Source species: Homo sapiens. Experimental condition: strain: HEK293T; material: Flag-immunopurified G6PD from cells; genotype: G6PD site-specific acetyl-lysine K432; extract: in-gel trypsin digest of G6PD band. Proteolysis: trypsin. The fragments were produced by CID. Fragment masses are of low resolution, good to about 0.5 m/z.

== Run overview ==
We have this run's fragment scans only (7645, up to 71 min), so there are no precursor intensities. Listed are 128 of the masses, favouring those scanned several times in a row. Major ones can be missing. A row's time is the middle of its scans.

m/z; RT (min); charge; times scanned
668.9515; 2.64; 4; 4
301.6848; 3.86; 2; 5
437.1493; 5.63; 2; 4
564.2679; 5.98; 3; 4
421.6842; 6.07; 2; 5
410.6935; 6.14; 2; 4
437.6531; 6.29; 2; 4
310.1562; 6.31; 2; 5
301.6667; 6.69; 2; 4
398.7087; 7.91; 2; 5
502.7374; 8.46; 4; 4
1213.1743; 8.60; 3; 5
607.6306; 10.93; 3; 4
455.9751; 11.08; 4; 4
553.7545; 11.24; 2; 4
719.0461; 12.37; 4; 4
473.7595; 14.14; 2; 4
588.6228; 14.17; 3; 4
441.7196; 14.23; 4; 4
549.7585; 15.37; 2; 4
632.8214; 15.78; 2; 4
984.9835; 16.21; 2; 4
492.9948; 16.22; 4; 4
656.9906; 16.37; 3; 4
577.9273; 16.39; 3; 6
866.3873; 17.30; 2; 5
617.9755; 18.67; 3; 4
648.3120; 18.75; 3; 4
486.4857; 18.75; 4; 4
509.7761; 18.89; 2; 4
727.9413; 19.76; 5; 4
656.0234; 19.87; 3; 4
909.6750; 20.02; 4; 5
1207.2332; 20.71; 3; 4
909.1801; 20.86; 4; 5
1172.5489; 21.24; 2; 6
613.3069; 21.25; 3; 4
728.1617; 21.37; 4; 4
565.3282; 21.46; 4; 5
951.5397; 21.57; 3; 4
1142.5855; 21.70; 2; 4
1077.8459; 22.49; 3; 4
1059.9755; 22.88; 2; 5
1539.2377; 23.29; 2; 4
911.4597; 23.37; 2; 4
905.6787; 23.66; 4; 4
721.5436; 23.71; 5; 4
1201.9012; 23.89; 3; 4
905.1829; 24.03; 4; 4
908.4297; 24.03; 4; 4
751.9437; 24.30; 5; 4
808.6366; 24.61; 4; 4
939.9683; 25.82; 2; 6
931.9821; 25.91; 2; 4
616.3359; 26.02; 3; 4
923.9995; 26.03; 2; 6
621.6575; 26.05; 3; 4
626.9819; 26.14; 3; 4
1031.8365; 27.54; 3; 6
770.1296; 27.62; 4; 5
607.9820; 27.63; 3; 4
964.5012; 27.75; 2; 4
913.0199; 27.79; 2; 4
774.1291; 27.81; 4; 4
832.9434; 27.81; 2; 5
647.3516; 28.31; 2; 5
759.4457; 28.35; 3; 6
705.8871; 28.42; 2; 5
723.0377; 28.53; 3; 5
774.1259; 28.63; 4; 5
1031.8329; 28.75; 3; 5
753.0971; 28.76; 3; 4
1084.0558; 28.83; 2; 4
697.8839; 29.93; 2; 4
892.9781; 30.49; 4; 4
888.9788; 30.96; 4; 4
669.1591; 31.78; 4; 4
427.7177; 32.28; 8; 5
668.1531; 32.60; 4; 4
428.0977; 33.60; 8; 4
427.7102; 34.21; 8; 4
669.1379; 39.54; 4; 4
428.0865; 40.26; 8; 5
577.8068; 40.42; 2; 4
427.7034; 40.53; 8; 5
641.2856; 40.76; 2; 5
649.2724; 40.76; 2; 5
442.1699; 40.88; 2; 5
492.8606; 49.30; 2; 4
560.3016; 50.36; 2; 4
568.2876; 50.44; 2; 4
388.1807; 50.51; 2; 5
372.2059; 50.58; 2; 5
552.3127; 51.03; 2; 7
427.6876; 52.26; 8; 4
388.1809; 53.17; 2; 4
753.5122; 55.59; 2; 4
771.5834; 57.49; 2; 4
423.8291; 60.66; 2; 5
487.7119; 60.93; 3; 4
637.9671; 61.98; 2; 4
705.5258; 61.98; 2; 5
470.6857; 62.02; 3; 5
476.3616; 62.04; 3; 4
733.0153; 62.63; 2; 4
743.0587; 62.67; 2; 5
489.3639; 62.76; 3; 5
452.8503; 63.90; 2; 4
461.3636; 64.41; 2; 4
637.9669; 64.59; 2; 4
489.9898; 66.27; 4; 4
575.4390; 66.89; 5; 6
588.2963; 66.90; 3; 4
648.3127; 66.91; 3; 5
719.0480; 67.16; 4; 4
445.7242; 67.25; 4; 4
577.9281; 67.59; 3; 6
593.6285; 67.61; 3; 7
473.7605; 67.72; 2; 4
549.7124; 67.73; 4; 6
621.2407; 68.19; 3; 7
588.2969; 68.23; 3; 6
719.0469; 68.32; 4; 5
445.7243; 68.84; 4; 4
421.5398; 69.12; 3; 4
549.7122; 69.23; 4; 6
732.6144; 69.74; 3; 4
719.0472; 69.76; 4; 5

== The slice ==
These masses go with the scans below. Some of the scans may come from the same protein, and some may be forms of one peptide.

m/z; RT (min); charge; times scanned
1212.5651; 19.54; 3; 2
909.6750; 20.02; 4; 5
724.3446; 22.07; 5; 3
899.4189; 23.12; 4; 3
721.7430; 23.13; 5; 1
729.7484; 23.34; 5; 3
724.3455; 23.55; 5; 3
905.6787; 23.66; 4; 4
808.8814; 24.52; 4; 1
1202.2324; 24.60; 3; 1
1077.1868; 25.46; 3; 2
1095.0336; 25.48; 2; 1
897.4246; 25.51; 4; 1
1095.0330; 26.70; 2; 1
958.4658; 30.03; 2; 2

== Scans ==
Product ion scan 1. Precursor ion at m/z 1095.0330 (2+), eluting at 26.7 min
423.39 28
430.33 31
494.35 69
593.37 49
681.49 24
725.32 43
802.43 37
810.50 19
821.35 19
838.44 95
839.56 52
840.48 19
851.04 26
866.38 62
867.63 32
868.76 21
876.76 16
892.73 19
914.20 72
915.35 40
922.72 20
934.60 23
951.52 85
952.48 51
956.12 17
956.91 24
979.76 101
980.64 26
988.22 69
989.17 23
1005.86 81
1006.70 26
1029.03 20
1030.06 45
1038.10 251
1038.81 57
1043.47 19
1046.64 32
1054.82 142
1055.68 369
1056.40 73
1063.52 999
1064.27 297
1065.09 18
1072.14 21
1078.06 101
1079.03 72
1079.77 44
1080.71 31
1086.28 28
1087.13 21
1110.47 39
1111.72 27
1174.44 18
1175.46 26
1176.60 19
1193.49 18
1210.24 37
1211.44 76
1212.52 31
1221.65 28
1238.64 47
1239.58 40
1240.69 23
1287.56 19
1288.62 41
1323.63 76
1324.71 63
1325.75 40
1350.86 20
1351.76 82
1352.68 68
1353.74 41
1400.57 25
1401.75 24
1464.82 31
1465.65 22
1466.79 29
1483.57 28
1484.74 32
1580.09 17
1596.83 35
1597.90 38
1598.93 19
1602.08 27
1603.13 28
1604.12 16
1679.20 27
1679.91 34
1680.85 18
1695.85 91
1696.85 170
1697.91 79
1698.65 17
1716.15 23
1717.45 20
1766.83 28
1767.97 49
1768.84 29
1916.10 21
Call: DVMQNHLLQMLC(+57.02)LVAM(+15.99)EK 99%
Labelled peaks: 423.39 is y(3)+ | 494.35 is y(4)+ | 593.37 is y(5)+ | 866.38 is y(7)+ | 979.76 is y(8)+ | 1110.47 is y(9)+ | 1238.64 is y(10)+ | 1351.76 is y(11)+ | 1464.82 is y(12)+ | 988.22 is y(16)++ | 725.32 is b(6)+ | 838.44 is b(7)+ | 951.52 is b(8)+ | 1323.63 is b(11)+ | 1596.83 is b(13)+ | 1695.85 is b(14)+ | 1766.83 is b(15)+ | 1221.65 is y(10)-NH3+ | 821.35 is b(7)-NH3+ | 934.60 is b(8)-NH3+ | 1466.79 is b(12)-NH3+ | 839.56 is b(7)+ 13C | 952.48 is b(8)+ 13C | 980.64 is y(8)+ 13C | 1239.58 is y(10)+ 13C | 1324.71 is b(11)+ 13C | 1352.68 is y(11)+ 13C | 1597.90 is b(13)+ 13C

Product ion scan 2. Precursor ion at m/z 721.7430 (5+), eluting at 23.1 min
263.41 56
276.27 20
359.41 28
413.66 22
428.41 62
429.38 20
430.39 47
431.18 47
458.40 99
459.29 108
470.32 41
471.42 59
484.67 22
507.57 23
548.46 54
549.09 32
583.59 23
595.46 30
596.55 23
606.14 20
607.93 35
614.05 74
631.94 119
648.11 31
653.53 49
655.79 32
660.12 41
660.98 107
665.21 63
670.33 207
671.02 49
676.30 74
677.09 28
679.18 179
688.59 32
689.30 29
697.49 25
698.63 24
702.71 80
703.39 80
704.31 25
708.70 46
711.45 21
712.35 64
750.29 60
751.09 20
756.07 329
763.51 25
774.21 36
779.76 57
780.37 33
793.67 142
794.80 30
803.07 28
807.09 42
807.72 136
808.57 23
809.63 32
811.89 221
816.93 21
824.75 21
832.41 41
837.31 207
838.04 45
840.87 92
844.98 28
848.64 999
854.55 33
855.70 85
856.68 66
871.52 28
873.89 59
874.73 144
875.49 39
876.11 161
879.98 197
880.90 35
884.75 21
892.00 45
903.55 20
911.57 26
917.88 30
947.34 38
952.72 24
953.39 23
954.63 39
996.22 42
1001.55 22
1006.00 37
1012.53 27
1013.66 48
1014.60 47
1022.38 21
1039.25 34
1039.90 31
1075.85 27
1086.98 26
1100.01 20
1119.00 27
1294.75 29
Call: DVM(+15.99)QNHLLQMLC(+57.02)LVAMEKPASTNSDDVRDEK isolated at M+1 90%
Labelled peaks: 276.27 is y(2)+ | 876.11 is y(7)+ | 631.94 is y(17)+++ | 702.71 is y(19)+++ | 756.07 is y(20)+++ | 793.67 is y(21)+++ | 879.98 is y(23)+++ | 670.33 is b(11)++

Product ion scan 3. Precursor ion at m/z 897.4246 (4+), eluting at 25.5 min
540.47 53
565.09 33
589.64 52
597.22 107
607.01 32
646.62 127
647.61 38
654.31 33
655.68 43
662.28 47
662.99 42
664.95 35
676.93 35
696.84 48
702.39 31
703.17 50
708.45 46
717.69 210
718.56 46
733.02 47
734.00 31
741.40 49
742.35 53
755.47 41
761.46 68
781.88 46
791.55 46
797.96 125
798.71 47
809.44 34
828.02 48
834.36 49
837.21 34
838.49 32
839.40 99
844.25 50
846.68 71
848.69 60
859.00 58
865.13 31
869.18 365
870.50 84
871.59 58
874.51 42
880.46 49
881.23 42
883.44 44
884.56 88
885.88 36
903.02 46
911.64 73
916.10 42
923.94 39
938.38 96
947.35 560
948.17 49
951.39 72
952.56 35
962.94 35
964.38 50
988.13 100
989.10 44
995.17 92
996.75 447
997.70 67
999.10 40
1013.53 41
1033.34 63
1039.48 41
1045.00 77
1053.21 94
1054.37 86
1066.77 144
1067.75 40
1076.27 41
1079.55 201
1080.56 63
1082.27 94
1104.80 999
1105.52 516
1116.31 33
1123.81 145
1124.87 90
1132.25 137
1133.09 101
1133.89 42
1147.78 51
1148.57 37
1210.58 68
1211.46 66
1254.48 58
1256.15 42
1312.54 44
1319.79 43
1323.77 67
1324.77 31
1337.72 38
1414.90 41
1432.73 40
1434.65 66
Call: none found

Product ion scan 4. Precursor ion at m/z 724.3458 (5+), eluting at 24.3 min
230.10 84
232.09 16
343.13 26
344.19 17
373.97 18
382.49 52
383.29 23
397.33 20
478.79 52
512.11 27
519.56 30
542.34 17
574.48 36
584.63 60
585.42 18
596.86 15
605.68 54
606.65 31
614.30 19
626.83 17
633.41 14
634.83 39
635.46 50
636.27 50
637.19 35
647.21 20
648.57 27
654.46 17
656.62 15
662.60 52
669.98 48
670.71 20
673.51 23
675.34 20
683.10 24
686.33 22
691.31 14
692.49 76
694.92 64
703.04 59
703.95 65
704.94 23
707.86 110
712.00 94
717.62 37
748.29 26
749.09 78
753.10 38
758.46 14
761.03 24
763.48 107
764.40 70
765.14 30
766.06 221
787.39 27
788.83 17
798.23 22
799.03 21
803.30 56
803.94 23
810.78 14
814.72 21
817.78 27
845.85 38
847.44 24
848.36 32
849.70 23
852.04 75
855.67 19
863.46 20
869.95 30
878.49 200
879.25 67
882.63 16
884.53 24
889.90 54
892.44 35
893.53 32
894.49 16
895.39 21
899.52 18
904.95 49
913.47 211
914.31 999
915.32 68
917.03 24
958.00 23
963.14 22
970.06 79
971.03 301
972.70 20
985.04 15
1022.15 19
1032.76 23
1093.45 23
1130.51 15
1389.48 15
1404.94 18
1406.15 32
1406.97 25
Call: DVMQNHLLQMLC(+71.04)LVAM(+15.99)EKPASTNSDDVRDEK 15%; alternatively DVM(+15.99)QNHLLQMLC(+71.04)LVAMEKPASTNSDDVRDEK 5%; alternatively DVMQNHLLQM(+15.99)LC(+71.04)LVAMEKPASTNSDDVRDEK 5%
The peaks do not settle the modification site.
Labelled peaks (best match): 845.85 is y(15)++ | 707.86 is y(19)+++ | 766.06 is y(20)+++

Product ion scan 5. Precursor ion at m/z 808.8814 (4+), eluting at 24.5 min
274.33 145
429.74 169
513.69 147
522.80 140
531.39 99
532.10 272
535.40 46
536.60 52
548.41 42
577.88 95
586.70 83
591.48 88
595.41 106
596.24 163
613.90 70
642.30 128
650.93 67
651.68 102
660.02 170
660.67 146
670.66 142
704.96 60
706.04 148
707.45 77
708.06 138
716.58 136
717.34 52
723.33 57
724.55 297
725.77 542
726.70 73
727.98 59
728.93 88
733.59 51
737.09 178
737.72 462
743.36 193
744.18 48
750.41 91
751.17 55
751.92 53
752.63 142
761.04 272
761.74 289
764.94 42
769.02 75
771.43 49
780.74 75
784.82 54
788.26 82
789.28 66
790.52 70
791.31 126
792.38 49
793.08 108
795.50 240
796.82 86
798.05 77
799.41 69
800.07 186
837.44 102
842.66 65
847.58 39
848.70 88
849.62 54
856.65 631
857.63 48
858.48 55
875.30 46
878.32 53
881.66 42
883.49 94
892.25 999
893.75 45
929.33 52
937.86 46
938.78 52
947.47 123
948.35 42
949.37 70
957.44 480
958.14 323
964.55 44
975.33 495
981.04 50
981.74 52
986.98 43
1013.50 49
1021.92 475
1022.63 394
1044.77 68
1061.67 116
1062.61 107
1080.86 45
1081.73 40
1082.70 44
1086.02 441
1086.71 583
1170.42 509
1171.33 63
Call: DVM(+15.99)QNHLLQMLC(+57.02)LVAMEKPASTN(+0.98)SDDVR 45%; alternatively DVMQNHLLQ(+0.98)M(+15.99)LC(+57.02)LVAMEKPASTNSDDVR 10%; alternatively DVMQN(+0.98)HLLQM(+15.99)LC(+57.02)LVAMEKPASTNSDDVR 10%; alternatively DVMQNHLLQM(+15.99)LC(+57.02)LVAMEKPASTN(+0.98)SDDVR 10%
The peaks do not settle the modification site.
Labelled peaks (best match): 274.33 is y(2)+ | 591.48 is y(5)+ | 725.77 is y(13)++ | 761.74 is y(14)++ | 670.66 is b(11)++ | 856.65 is b(14)++ | 892.25 is b(15)++ | 957.44 is b(16)++ | 1021.92 is b(17)++ | 1086.02 is b(18)++ | 1170.42 is b(20)++ | 723.33 is b(6)-H2O+ | 947.47 is y(17)++ or y(9)-H2O+

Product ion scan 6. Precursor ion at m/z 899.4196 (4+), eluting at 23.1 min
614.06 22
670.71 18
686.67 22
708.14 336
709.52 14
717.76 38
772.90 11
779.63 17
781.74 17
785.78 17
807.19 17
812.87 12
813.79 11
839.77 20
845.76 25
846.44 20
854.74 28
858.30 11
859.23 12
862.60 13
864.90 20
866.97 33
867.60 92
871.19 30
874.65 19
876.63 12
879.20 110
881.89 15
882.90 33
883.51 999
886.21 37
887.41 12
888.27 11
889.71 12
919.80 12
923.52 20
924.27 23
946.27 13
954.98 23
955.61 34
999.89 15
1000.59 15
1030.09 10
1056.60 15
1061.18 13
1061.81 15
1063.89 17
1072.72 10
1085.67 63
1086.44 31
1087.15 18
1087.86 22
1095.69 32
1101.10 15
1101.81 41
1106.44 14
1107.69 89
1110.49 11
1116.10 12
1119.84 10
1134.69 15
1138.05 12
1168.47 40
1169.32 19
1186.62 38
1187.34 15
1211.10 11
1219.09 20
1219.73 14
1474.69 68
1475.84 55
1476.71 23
Call: unassigned

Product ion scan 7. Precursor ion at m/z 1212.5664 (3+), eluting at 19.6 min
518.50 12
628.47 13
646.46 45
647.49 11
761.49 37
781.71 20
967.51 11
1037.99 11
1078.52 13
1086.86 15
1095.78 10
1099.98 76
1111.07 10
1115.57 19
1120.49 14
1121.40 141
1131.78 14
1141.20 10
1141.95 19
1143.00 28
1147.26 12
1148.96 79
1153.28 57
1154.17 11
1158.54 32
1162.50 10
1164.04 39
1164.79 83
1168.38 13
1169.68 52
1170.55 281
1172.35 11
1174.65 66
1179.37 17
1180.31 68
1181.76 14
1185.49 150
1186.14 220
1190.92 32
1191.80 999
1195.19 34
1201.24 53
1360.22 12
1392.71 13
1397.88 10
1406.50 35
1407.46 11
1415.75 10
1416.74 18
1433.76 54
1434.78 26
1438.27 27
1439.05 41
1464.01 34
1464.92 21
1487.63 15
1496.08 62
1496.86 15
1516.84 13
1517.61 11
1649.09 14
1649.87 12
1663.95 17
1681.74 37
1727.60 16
Call: DVM(+15.99)QNHLLQMLC(+57.02)LVAM(+31.99)EKPASTNSDDVRDEK 30%
Labelled peaks: 646.46 is y(5)+ | 761.49 is y(6)+ | 1433.76 is y(13)+ | 1148.96 is y(20)++ | 1174.65 is y(30)+++ | 1186.14 is b(20)++ | 1438.27 is b(25)++ | 1496.08 is b(26)++ | 1164.04 is b(30)+++ | 647.49 is y(5)+ 13C | 1434.78 is y(13)+ 13C

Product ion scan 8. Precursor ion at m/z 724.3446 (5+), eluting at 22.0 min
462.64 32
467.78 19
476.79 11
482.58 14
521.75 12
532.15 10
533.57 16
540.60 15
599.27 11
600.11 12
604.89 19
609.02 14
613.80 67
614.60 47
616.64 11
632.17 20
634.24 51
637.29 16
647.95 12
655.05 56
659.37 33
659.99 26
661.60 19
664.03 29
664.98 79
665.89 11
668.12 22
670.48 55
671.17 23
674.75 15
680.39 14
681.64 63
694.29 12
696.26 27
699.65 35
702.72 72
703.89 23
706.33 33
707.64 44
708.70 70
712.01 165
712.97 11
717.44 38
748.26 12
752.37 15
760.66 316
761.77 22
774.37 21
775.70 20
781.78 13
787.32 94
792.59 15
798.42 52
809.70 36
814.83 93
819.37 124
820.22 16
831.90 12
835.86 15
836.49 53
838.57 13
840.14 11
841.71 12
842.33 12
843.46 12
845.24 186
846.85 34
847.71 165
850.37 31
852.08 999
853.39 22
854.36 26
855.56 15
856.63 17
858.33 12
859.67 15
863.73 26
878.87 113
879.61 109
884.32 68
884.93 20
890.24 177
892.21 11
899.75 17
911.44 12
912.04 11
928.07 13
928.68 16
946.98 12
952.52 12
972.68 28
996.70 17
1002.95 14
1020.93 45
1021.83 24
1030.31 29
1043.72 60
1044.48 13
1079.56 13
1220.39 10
Call: DVMQNHLLQM(+15.99)LC(+71.04)LVAMEKPASTNSDDVRDEK 65%; alternatively DVM(+15.99)QNHLLQMLC(+71.04)LVAMEKPASTNSDDVRDEK 15%
The peaks do not settle the modification site.
Labelled peaks (best match): 760.66 is y(20)+++

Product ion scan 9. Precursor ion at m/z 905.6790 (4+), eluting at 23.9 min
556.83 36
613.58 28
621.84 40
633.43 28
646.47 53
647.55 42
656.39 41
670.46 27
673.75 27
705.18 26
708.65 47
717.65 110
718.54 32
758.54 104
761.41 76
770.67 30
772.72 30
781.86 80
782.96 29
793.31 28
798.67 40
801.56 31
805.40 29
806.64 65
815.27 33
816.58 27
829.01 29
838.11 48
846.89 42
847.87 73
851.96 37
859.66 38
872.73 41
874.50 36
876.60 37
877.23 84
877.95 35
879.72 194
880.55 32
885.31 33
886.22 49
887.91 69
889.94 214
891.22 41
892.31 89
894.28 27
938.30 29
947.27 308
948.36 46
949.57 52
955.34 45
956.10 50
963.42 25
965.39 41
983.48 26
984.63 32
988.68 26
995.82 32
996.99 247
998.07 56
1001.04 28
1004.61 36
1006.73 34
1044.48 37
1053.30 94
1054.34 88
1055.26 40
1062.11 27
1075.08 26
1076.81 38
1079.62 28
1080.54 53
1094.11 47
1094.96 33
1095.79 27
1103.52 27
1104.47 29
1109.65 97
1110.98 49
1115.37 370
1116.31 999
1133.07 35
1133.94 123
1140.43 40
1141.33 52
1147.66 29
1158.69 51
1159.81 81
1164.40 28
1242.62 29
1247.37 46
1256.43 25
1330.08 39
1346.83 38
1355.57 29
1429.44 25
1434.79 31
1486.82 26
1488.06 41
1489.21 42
Call: DVMQNHLLQM(+31.99)LC(+57.02)LVAMEKPASTNSDDVRDEK 50%; alternatively DVM(+31.99)QNHLLQMLC(+57.02)LVAMEKPASTNSDDVRDEK 35%
The peaks do not settle the modification site.
Labelled peaks (best match): 646.47 is y(5)+ | 761.41 is y(6)+ | 963.42 is y(8)+ | 717.65 is y(13)++ | 781.86 is y(14)++ | 947.27 is y(17)++ | 1053.30 is y(19)++ | 1079.62 is b(9)+ | 1242.62 is b(10)+ | 1355.57 is b(11)+ | 758.54 is b(12)++ | 1115.37 is b(29)+++ | 1133.94 is b(19)-H2O++ or b(19)-NH3++

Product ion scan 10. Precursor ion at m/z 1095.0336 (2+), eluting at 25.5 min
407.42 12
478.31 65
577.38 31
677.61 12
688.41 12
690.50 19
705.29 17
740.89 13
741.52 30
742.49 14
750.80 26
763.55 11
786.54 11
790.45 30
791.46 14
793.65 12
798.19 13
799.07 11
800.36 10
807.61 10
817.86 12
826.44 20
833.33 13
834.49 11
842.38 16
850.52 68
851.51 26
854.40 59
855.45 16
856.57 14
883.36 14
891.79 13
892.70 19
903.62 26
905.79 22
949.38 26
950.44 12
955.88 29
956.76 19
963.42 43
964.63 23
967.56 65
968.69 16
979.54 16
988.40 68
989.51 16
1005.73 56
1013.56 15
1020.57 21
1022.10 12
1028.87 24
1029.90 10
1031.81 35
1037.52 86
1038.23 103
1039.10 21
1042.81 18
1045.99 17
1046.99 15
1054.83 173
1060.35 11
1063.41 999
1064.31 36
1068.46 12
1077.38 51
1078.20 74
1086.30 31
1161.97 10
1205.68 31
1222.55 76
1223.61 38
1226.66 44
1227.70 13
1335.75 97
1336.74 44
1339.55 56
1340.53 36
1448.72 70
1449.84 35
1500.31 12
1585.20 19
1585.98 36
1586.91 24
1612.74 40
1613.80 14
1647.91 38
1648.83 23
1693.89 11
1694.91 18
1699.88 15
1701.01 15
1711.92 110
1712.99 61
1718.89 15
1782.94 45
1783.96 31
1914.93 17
Call: DVM(+15.99)QNHLLQMLC(+57.02)LVAMEK 99%
Labelled peaks: 478.31 is y(4)+ | 577.38 is y(5)+ | 690.50 is y(6)+ | 850.52 is y(7)+ | 963.42 is y(8)+ | 1222.55 is y(10)+ | 1335.75 is y(11)+ | 1448.72 is y(12)+ | 1585.98 is y(13)+ | 1037.52 is y(17)++ | 854.40 is b(7)+ | 967.56 is b(8)+ | 1226.66 is b(10)+ | 1612.74 is b(13)+ | 1711.92 is b(14)+ | 1782.94 is b(15)+ | 1205.68 is y(10)-NH3+ | 949.38 is b(8)-H2O+ | 826.44 is a(7)+ | 1086.30 is prec-H2O++ | 851.51 is y(7)+ 13C | 855.45 is b(7)+ 13C | 968.69 is b(8)+ 13C | 1223.61 is y(10)+ 13C | 1227.70 is b(10)+ 13C | 1336.74 is y(11)+ 13C | 1449.84 is y(12)+ 13C | 1586.91 is y(13)+ 13C | 1613.80 is b(13)+ 13C | 1712.99 is b(14)+ 13C | 1783.96 is b(15)+ 13C

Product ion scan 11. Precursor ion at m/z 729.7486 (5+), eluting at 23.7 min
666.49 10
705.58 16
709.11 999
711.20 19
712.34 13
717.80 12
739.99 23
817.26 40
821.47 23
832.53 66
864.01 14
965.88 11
Call: unidentified

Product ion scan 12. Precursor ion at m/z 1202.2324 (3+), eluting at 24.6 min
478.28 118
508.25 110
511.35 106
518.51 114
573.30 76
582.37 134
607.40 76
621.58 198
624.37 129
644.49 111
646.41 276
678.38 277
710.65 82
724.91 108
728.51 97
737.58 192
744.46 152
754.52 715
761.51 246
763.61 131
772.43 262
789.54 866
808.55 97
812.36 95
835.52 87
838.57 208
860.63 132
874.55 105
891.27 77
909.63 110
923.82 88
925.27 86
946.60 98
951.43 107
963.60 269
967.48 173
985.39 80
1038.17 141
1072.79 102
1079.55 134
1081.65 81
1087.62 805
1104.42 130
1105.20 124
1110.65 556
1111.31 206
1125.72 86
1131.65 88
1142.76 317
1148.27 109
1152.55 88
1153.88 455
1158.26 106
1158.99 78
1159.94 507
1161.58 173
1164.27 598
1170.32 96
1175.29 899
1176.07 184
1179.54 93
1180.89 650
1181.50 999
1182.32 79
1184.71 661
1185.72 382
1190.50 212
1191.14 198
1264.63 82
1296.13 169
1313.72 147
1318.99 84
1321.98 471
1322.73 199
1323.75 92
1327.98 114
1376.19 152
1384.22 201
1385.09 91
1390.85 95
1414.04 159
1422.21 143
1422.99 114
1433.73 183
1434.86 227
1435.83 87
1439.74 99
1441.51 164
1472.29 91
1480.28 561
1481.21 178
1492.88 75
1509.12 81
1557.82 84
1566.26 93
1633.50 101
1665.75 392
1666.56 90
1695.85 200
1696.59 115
Compared with scan 1, the neutral mass is about 1415.62 Da heavier. The peaks in common include scan 1's b(7)+ and b(8)+. Shifted by that mass, divided by the ion's charge: that scan's y(16)++ to 1695.85 (y(29)++ here).
Call: DVMQNHLLQM(+15.99)LC(+57.02)LVAMEKPASTN(+0.98)SDDVRDEK 70%; alternatively DVMQNHLLQMLC(+57.02)LVAM(+15.99)EKPASTN(+0.98)SDDVRDEK 20%
The peaks do not settle the modification site.
Labelled peaks (best match): 646.41 is y(5)+ | 761.51 is y(6)+ | 963.60 is y(8)+ | 1179.54 is y(10)+ | 1434.86 is y(13)+ | 1190.50 is y(21)++ | 1327.98 is y(23)++ | 1384.22 is y(24)++ | 1566.26 is y(27)++ | 1087.62 is y(28)+++ | 1695.85 is y(29)++ | 1164.27 is y(30)+++ | 838.57 is b(7)+ | 951.43 is b(8)+ | 1079.55 is b(9)+ | 1170.32 is b(20)++ | 1321.98 is b(23)++ | 1480.28 is b(26)++ | 1665.75 is b(29)++ | 1110.65 is b(29)+++ | 1153.88 is b(30)+++ | 744.46 is y(6)-NH3+ | 1322.73 is b(11)-NH3+ | 1323.75 is b(11)-NH3+ 13C | 1435.83 is y(13)+ 13C

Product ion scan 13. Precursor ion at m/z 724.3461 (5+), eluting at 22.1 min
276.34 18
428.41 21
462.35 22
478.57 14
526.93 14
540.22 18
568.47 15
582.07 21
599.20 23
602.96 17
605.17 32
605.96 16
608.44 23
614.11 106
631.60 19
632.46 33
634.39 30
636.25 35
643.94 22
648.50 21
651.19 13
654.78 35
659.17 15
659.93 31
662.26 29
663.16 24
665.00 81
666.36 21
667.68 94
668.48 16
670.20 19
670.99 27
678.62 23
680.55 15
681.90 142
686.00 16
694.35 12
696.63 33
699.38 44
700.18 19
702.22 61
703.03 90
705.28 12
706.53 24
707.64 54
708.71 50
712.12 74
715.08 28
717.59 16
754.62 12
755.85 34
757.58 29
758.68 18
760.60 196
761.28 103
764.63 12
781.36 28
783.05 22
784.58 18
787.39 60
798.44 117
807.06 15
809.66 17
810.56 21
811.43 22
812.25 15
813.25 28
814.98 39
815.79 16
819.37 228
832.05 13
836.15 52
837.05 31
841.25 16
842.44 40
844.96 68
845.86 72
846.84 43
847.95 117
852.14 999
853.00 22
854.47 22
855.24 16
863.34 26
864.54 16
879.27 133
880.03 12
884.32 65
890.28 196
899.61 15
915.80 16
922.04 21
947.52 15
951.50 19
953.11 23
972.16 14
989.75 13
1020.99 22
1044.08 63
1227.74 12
Call: not identified

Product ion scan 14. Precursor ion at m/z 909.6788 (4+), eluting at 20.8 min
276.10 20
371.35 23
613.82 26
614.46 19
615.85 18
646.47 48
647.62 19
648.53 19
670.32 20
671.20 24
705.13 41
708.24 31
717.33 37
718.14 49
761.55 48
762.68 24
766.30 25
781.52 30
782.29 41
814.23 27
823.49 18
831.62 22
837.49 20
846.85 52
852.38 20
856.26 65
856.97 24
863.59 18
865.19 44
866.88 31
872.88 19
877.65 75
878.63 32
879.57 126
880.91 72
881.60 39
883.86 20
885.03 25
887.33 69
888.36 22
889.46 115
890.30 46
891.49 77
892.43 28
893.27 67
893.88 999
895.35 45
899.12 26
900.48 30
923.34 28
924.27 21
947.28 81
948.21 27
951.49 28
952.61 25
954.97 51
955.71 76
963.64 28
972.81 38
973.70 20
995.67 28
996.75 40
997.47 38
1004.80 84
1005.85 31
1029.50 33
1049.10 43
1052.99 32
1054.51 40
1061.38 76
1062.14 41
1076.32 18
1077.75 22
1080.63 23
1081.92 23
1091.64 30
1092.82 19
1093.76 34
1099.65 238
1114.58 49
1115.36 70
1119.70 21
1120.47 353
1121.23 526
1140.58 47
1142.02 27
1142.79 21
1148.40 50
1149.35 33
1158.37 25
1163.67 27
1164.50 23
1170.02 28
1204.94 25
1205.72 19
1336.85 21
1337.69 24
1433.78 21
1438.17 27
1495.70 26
Call: no confident match

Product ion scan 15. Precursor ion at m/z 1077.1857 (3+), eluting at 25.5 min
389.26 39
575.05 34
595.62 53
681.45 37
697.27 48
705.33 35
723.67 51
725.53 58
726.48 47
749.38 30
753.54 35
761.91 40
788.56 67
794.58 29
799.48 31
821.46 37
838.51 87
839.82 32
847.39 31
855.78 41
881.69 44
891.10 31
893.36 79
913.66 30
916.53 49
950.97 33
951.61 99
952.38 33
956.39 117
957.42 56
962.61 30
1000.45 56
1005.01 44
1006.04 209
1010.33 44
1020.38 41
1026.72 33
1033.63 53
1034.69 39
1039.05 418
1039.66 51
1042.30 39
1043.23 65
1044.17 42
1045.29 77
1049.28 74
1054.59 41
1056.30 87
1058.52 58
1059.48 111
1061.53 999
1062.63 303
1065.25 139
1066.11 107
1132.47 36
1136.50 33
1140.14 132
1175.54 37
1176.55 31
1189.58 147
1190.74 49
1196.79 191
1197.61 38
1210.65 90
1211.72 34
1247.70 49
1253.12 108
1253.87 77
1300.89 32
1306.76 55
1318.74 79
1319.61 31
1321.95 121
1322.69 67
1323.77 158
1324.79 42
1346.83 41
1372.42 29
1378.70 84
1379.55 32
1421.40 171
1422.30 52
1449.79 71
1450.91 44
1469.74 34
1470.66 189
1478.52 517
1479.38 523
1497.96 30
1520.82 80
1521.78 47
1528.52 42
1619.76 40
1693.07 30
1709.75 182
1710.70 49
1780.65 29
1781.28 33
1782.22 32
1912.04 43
Relative to scan 1, this peptide measures about 1040.48 Da heavier. The peaks in common include scan 1's b(7)+, b(8)+ and b(11)+.
Call: DVMQNHLLQMLC(+71.04)LVAMEKPASTNSDDVR 90%
Labelled peaks: 389.26 is y(3)+ | 705.33 is y(6)+ | 1061.53 is y(10)+ | 1189.58 is y(11)+ | 1318.74 is y(12)+ | 1449.79 is y(13)+ | 1520.82 is y(14)+ | 1619.76 is y(15)+ | 1140.14 is y(20)++ | 1196.79 is y(21)++ | 1253.12 is y(22)++ | 1321.95 is y(23)++ | 1378.70 is y(24)++ | 1006.04 is y(26)+++ | 1039.05 is y(27)+++ | 838.51 is b(7)+ | 951.61 is b(8)+ | 1210.65 is b(10)+ | 1323.77 is b(11)+ | 891.10 is b(15)++ | 1912.04 is b(16)+ | 1421.40 is b(25)++ | 1478.52 is b(26)++ | 821.46 is b(7)-NH3+ | 1306.76 is b(11)-NH3+ | 956.39 is b(16)++ or y(25)-H2O+++ | 1062.63 is y(10)+ 13C | 1190.74 is y(11)+ 13C | 1211.72 is b(10)+ 13C | 1319.61 is y(12)+ 13C | 1324.79 is b(11)+ 13C | 1450.91 is y(13)+ 13C | 1521.78 is y(14)+ 13C

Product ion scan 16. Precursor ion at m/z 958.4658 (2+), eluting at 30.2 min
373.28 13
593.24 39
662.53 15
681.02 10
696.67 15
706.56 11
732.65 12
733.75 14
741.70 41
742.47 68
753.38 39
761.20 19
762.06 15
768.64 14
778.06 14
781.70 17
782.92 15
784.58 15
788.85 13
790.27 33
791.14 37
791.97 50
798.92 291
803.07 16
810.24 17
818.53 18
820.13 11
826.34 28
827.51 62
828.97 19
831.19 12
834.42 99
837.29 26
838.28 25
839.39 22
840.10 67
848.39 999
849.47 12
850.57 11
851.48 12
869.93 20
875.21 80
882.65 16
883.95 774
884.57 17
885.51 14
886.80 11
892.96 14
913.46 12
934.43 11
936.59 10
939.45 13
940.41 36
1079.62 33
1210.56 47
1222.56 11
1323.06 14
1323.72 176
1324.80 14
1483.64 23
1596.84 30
Compared with scan 1, the neutral mass is about 273.13 Da lighter. The peaks in common include that scan's b(11)+ and b(13)+. Moved by the same mass: scan 1's y(7)+ to 593.24 (y(5)+ here), y(9)+ to 837.29 (y(7)+ here).
Call: DVMQNHLLQMLC(+57.02)LVAM 99%
Labelled peaks: 593.24 is y(5)+ | 837.29 is y(7)+ | 1079.62 is b(9)+ | 1210.56 is b(10)+ | 1323.72 is b(11)+ | 1483.64 is b(12)+ | 742.47 is b(12)++ | 1596.84 is b(13)+ | 798.92 is b(13)++ | 848.39 is b(14)++ | 883.95 is b(15)++ | 875.21 is b(15)-H2O++ | 1324.80 is b(11)+ 13C

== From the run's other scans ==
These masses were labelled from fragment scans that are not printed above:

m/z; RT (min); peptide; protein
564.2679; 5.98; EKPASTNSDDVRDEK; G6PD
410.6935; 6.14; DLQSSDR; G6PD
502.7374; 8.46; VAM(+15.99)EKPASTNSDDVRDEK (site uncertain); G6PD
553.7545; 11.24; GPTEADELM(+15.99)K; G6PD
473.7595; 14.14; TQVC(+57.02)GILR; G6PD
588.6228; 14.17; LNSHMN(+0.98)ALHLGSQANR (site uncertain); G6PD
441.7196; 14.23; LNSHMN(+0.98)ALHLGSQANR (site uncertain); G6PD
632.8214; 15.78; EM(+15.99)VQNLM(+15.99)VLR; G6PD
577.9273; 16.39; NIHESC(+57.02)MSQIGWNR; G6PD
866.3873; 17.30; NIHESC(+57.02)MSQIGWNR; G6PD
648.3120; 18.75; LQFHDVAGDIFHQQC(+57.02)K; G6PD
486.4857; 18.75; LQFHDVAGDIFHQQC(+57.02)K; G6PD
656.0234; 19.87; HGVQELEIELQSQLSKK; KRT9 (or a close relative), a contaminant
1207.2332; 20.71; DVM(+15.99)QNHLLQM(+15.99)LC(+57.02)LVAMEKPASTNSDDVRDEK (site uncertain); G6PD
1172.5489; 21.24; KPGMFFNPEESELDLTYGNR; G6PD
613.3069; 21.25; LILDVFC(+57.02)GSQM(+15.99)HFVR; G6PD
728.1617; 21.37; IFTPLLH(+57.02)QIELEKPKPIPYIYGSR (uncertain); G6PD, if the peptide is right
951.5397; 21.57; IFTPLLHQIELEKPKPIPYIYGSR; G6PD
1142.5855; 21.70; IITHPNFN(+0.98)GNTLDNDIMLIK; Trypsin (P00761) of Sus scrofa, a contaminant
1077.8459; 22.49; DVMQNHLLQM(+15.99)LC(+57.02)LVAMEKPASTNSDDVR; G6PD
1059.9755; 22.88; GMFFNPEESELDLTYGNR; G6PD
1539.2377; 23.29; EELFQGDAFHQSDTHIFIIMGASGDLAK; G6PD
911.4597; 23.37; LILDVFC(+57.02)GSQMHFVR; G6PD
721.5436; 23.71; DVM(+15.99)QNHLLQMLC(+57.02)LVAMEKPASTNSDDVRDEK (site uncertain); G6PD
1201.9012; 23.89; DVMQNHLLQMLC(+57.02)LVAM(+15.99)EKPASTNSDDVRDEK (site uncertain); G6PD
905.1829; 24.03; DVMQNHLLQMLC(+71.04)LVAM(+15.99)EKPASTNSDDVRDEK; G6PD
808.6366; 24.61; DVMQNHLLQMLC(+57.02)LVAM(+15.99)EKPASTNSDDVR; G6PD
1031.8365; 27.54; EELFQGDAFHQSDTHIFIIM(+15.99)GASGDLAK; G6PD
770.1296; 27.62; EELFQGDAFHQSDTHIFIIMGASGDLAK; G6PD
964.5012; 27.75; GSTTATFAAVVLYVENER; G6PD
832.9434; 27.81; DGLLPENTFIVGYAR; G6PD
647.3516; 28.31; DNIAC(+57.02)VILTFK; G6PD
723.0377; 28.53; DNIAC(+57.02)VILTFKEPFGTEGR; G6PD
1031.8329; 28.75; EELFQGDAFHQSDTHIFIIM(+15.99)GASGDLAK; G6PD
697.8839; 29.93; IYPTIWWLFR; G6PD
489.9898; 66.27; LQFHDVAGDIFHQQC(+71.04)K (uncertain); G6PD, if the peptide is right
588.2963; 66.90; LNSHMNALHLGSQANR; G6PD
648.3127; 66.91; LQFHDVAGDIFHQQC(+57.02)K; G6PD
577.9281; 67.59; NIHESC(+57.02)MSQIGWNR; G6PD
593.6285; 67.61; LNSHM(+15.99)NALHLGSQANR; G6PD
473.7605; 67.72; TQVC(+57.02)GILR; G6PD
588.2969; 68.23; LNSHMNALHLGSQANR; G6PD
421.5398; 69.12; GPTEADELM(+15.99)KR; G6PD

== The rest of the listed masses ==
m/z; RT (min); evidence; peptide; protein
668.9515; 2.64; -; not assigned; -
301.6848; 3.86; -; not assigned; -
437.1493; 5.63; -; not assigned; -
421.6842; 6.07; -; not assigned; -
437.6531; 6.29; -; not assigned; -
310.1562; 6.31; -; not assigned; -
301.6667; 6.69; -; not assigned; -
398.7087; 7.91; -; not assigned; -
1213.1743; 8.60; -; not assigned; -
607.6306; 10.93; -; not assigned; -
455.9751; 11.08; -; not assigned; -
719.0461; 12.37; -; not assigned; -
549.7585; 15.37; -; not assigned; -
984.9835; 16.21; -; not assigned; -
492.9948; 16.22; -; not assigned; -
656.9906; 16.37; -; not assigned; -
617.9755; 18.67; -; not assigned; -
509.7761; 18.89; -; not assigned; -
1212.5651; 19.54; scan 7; DVM(+15.99)QNHLLQMLC(+57.02)LVAM(+31.99)EKPASTNSDDVRDEK (only a guess); G6PD, if the peptide is right
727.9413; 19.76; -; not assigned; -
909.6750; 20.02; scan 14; not assigned; -
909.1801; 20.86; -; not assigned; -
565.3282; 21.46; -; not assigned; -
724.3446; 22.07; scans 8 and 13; DVMQNHLLQM(+15.99)LC(+71.04)LVAMEKPASTNSDDVRDEK (site uncertain); G6PD
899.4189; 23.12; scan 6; not assigned; -
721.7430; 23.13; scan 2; DVM(+15.99)QNHLLQMLC(+57.02)LVAMEKPASTNSDDVRDEK isolated at M+1; G6PD
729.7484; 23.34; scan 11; not assigned; -
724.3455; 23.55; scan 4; DVMQNHLLQMLC(+71.04)LVAM(+15.99)EKPASTNSDDVRDEK (only a guess); G6PD, if the peptide is right
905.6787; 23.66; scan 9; DVMQNHLLQM(+31.99)LC(+57.02)LVAMEKPASTNSDDVRDEK (site uncertain); G6PD
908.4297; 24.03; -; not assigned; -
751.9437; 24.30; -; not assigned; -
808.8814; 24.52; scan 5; DVM(+15.99)QNHLLQMLC(+57.02)LVAMEKPASTN(+0.98)SDDVR (only a guess); G6PD, if the peptide is right
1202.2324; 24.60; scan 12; DVMQNHLLQM(+15.99)LC(+57.02)LVAMEKPASTN(+0.98)SDDVRDEK (site uncertain); G6PD
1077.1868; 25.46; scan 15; DVMQNHLLQMLC(+71.04)LVAMEKPASTNSDDVR; G6PD
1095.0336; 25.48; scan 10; DVM(+15.99)QNHLLQMLC(+57.02)LVAMEK; G6PD
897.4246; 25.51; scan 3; not assigned; -
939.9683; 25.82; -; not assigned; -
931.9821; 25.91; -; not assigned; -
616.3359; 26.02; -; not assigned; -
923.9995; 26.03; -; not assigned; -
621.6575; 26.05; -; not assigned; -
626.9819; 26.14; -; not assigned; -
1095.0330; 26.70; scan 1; DVMQNHLLQMLC(+57.02)LVAM(+15.99)EK; G6PD
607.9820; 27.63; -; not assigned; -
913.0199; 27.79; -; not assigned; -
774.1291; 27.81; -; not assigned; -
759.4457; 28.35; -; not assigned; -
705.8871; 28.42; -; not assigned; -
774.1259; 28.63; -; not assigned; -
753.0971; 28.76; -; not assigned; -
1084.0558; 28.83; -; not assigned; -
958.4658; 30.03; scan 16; DVMQNHLLQMLC(+57.02)LVAM; G6PD
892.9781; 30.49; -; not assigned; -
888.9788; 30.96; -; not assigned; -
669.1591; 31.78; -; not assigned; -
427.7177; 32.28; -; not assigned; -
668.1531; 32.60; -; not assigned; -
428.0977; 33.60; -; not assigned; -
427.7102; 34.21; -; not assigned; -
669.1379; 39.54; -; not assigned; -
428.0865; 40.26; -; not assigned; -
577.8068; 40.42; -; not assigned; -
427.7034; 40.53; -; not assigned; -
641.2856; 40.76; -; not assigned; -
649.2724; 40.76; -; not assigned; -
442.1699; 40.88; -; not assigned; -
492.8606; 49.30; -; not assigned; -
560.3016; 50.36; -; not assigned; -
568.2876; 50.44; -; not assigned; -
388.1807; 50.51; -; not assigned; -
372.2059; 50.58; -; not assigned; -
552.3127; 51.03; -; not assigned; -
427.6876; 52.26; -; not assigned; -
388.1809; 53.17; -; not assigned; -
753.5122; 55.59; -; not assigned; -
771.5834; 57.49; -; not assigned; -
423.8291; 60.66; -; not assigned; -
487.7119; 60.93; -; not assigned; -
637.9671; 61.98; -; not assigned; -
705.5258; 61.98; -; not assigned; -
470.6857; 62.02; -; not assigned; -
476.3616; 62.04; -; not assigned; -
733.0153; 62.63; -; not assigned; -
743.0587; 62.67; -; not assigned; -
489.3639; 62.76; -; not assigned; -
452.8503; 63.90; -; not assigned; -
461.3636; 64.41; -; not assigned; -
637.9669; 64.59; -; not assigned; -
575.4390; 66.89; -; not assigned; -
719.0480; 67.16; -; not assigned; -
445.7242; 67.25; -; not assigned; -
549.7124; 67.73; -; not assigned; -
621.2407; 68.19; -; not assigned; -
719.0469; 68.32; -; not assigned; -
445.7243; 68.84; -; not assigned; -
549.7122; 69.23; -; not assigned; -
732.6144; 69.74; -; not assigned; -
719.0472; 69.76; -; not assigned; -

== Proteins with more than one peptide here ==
- Scans 1, 2, 8, 9, 10, 12, 15 and 16: 4 peptides of Glucose-6-phosphate 1-dehydrogenase (G6PD, P11413). These scans cover residues 258-288 of its 515 residues. Scans 4, 5 and 7 may belong here too.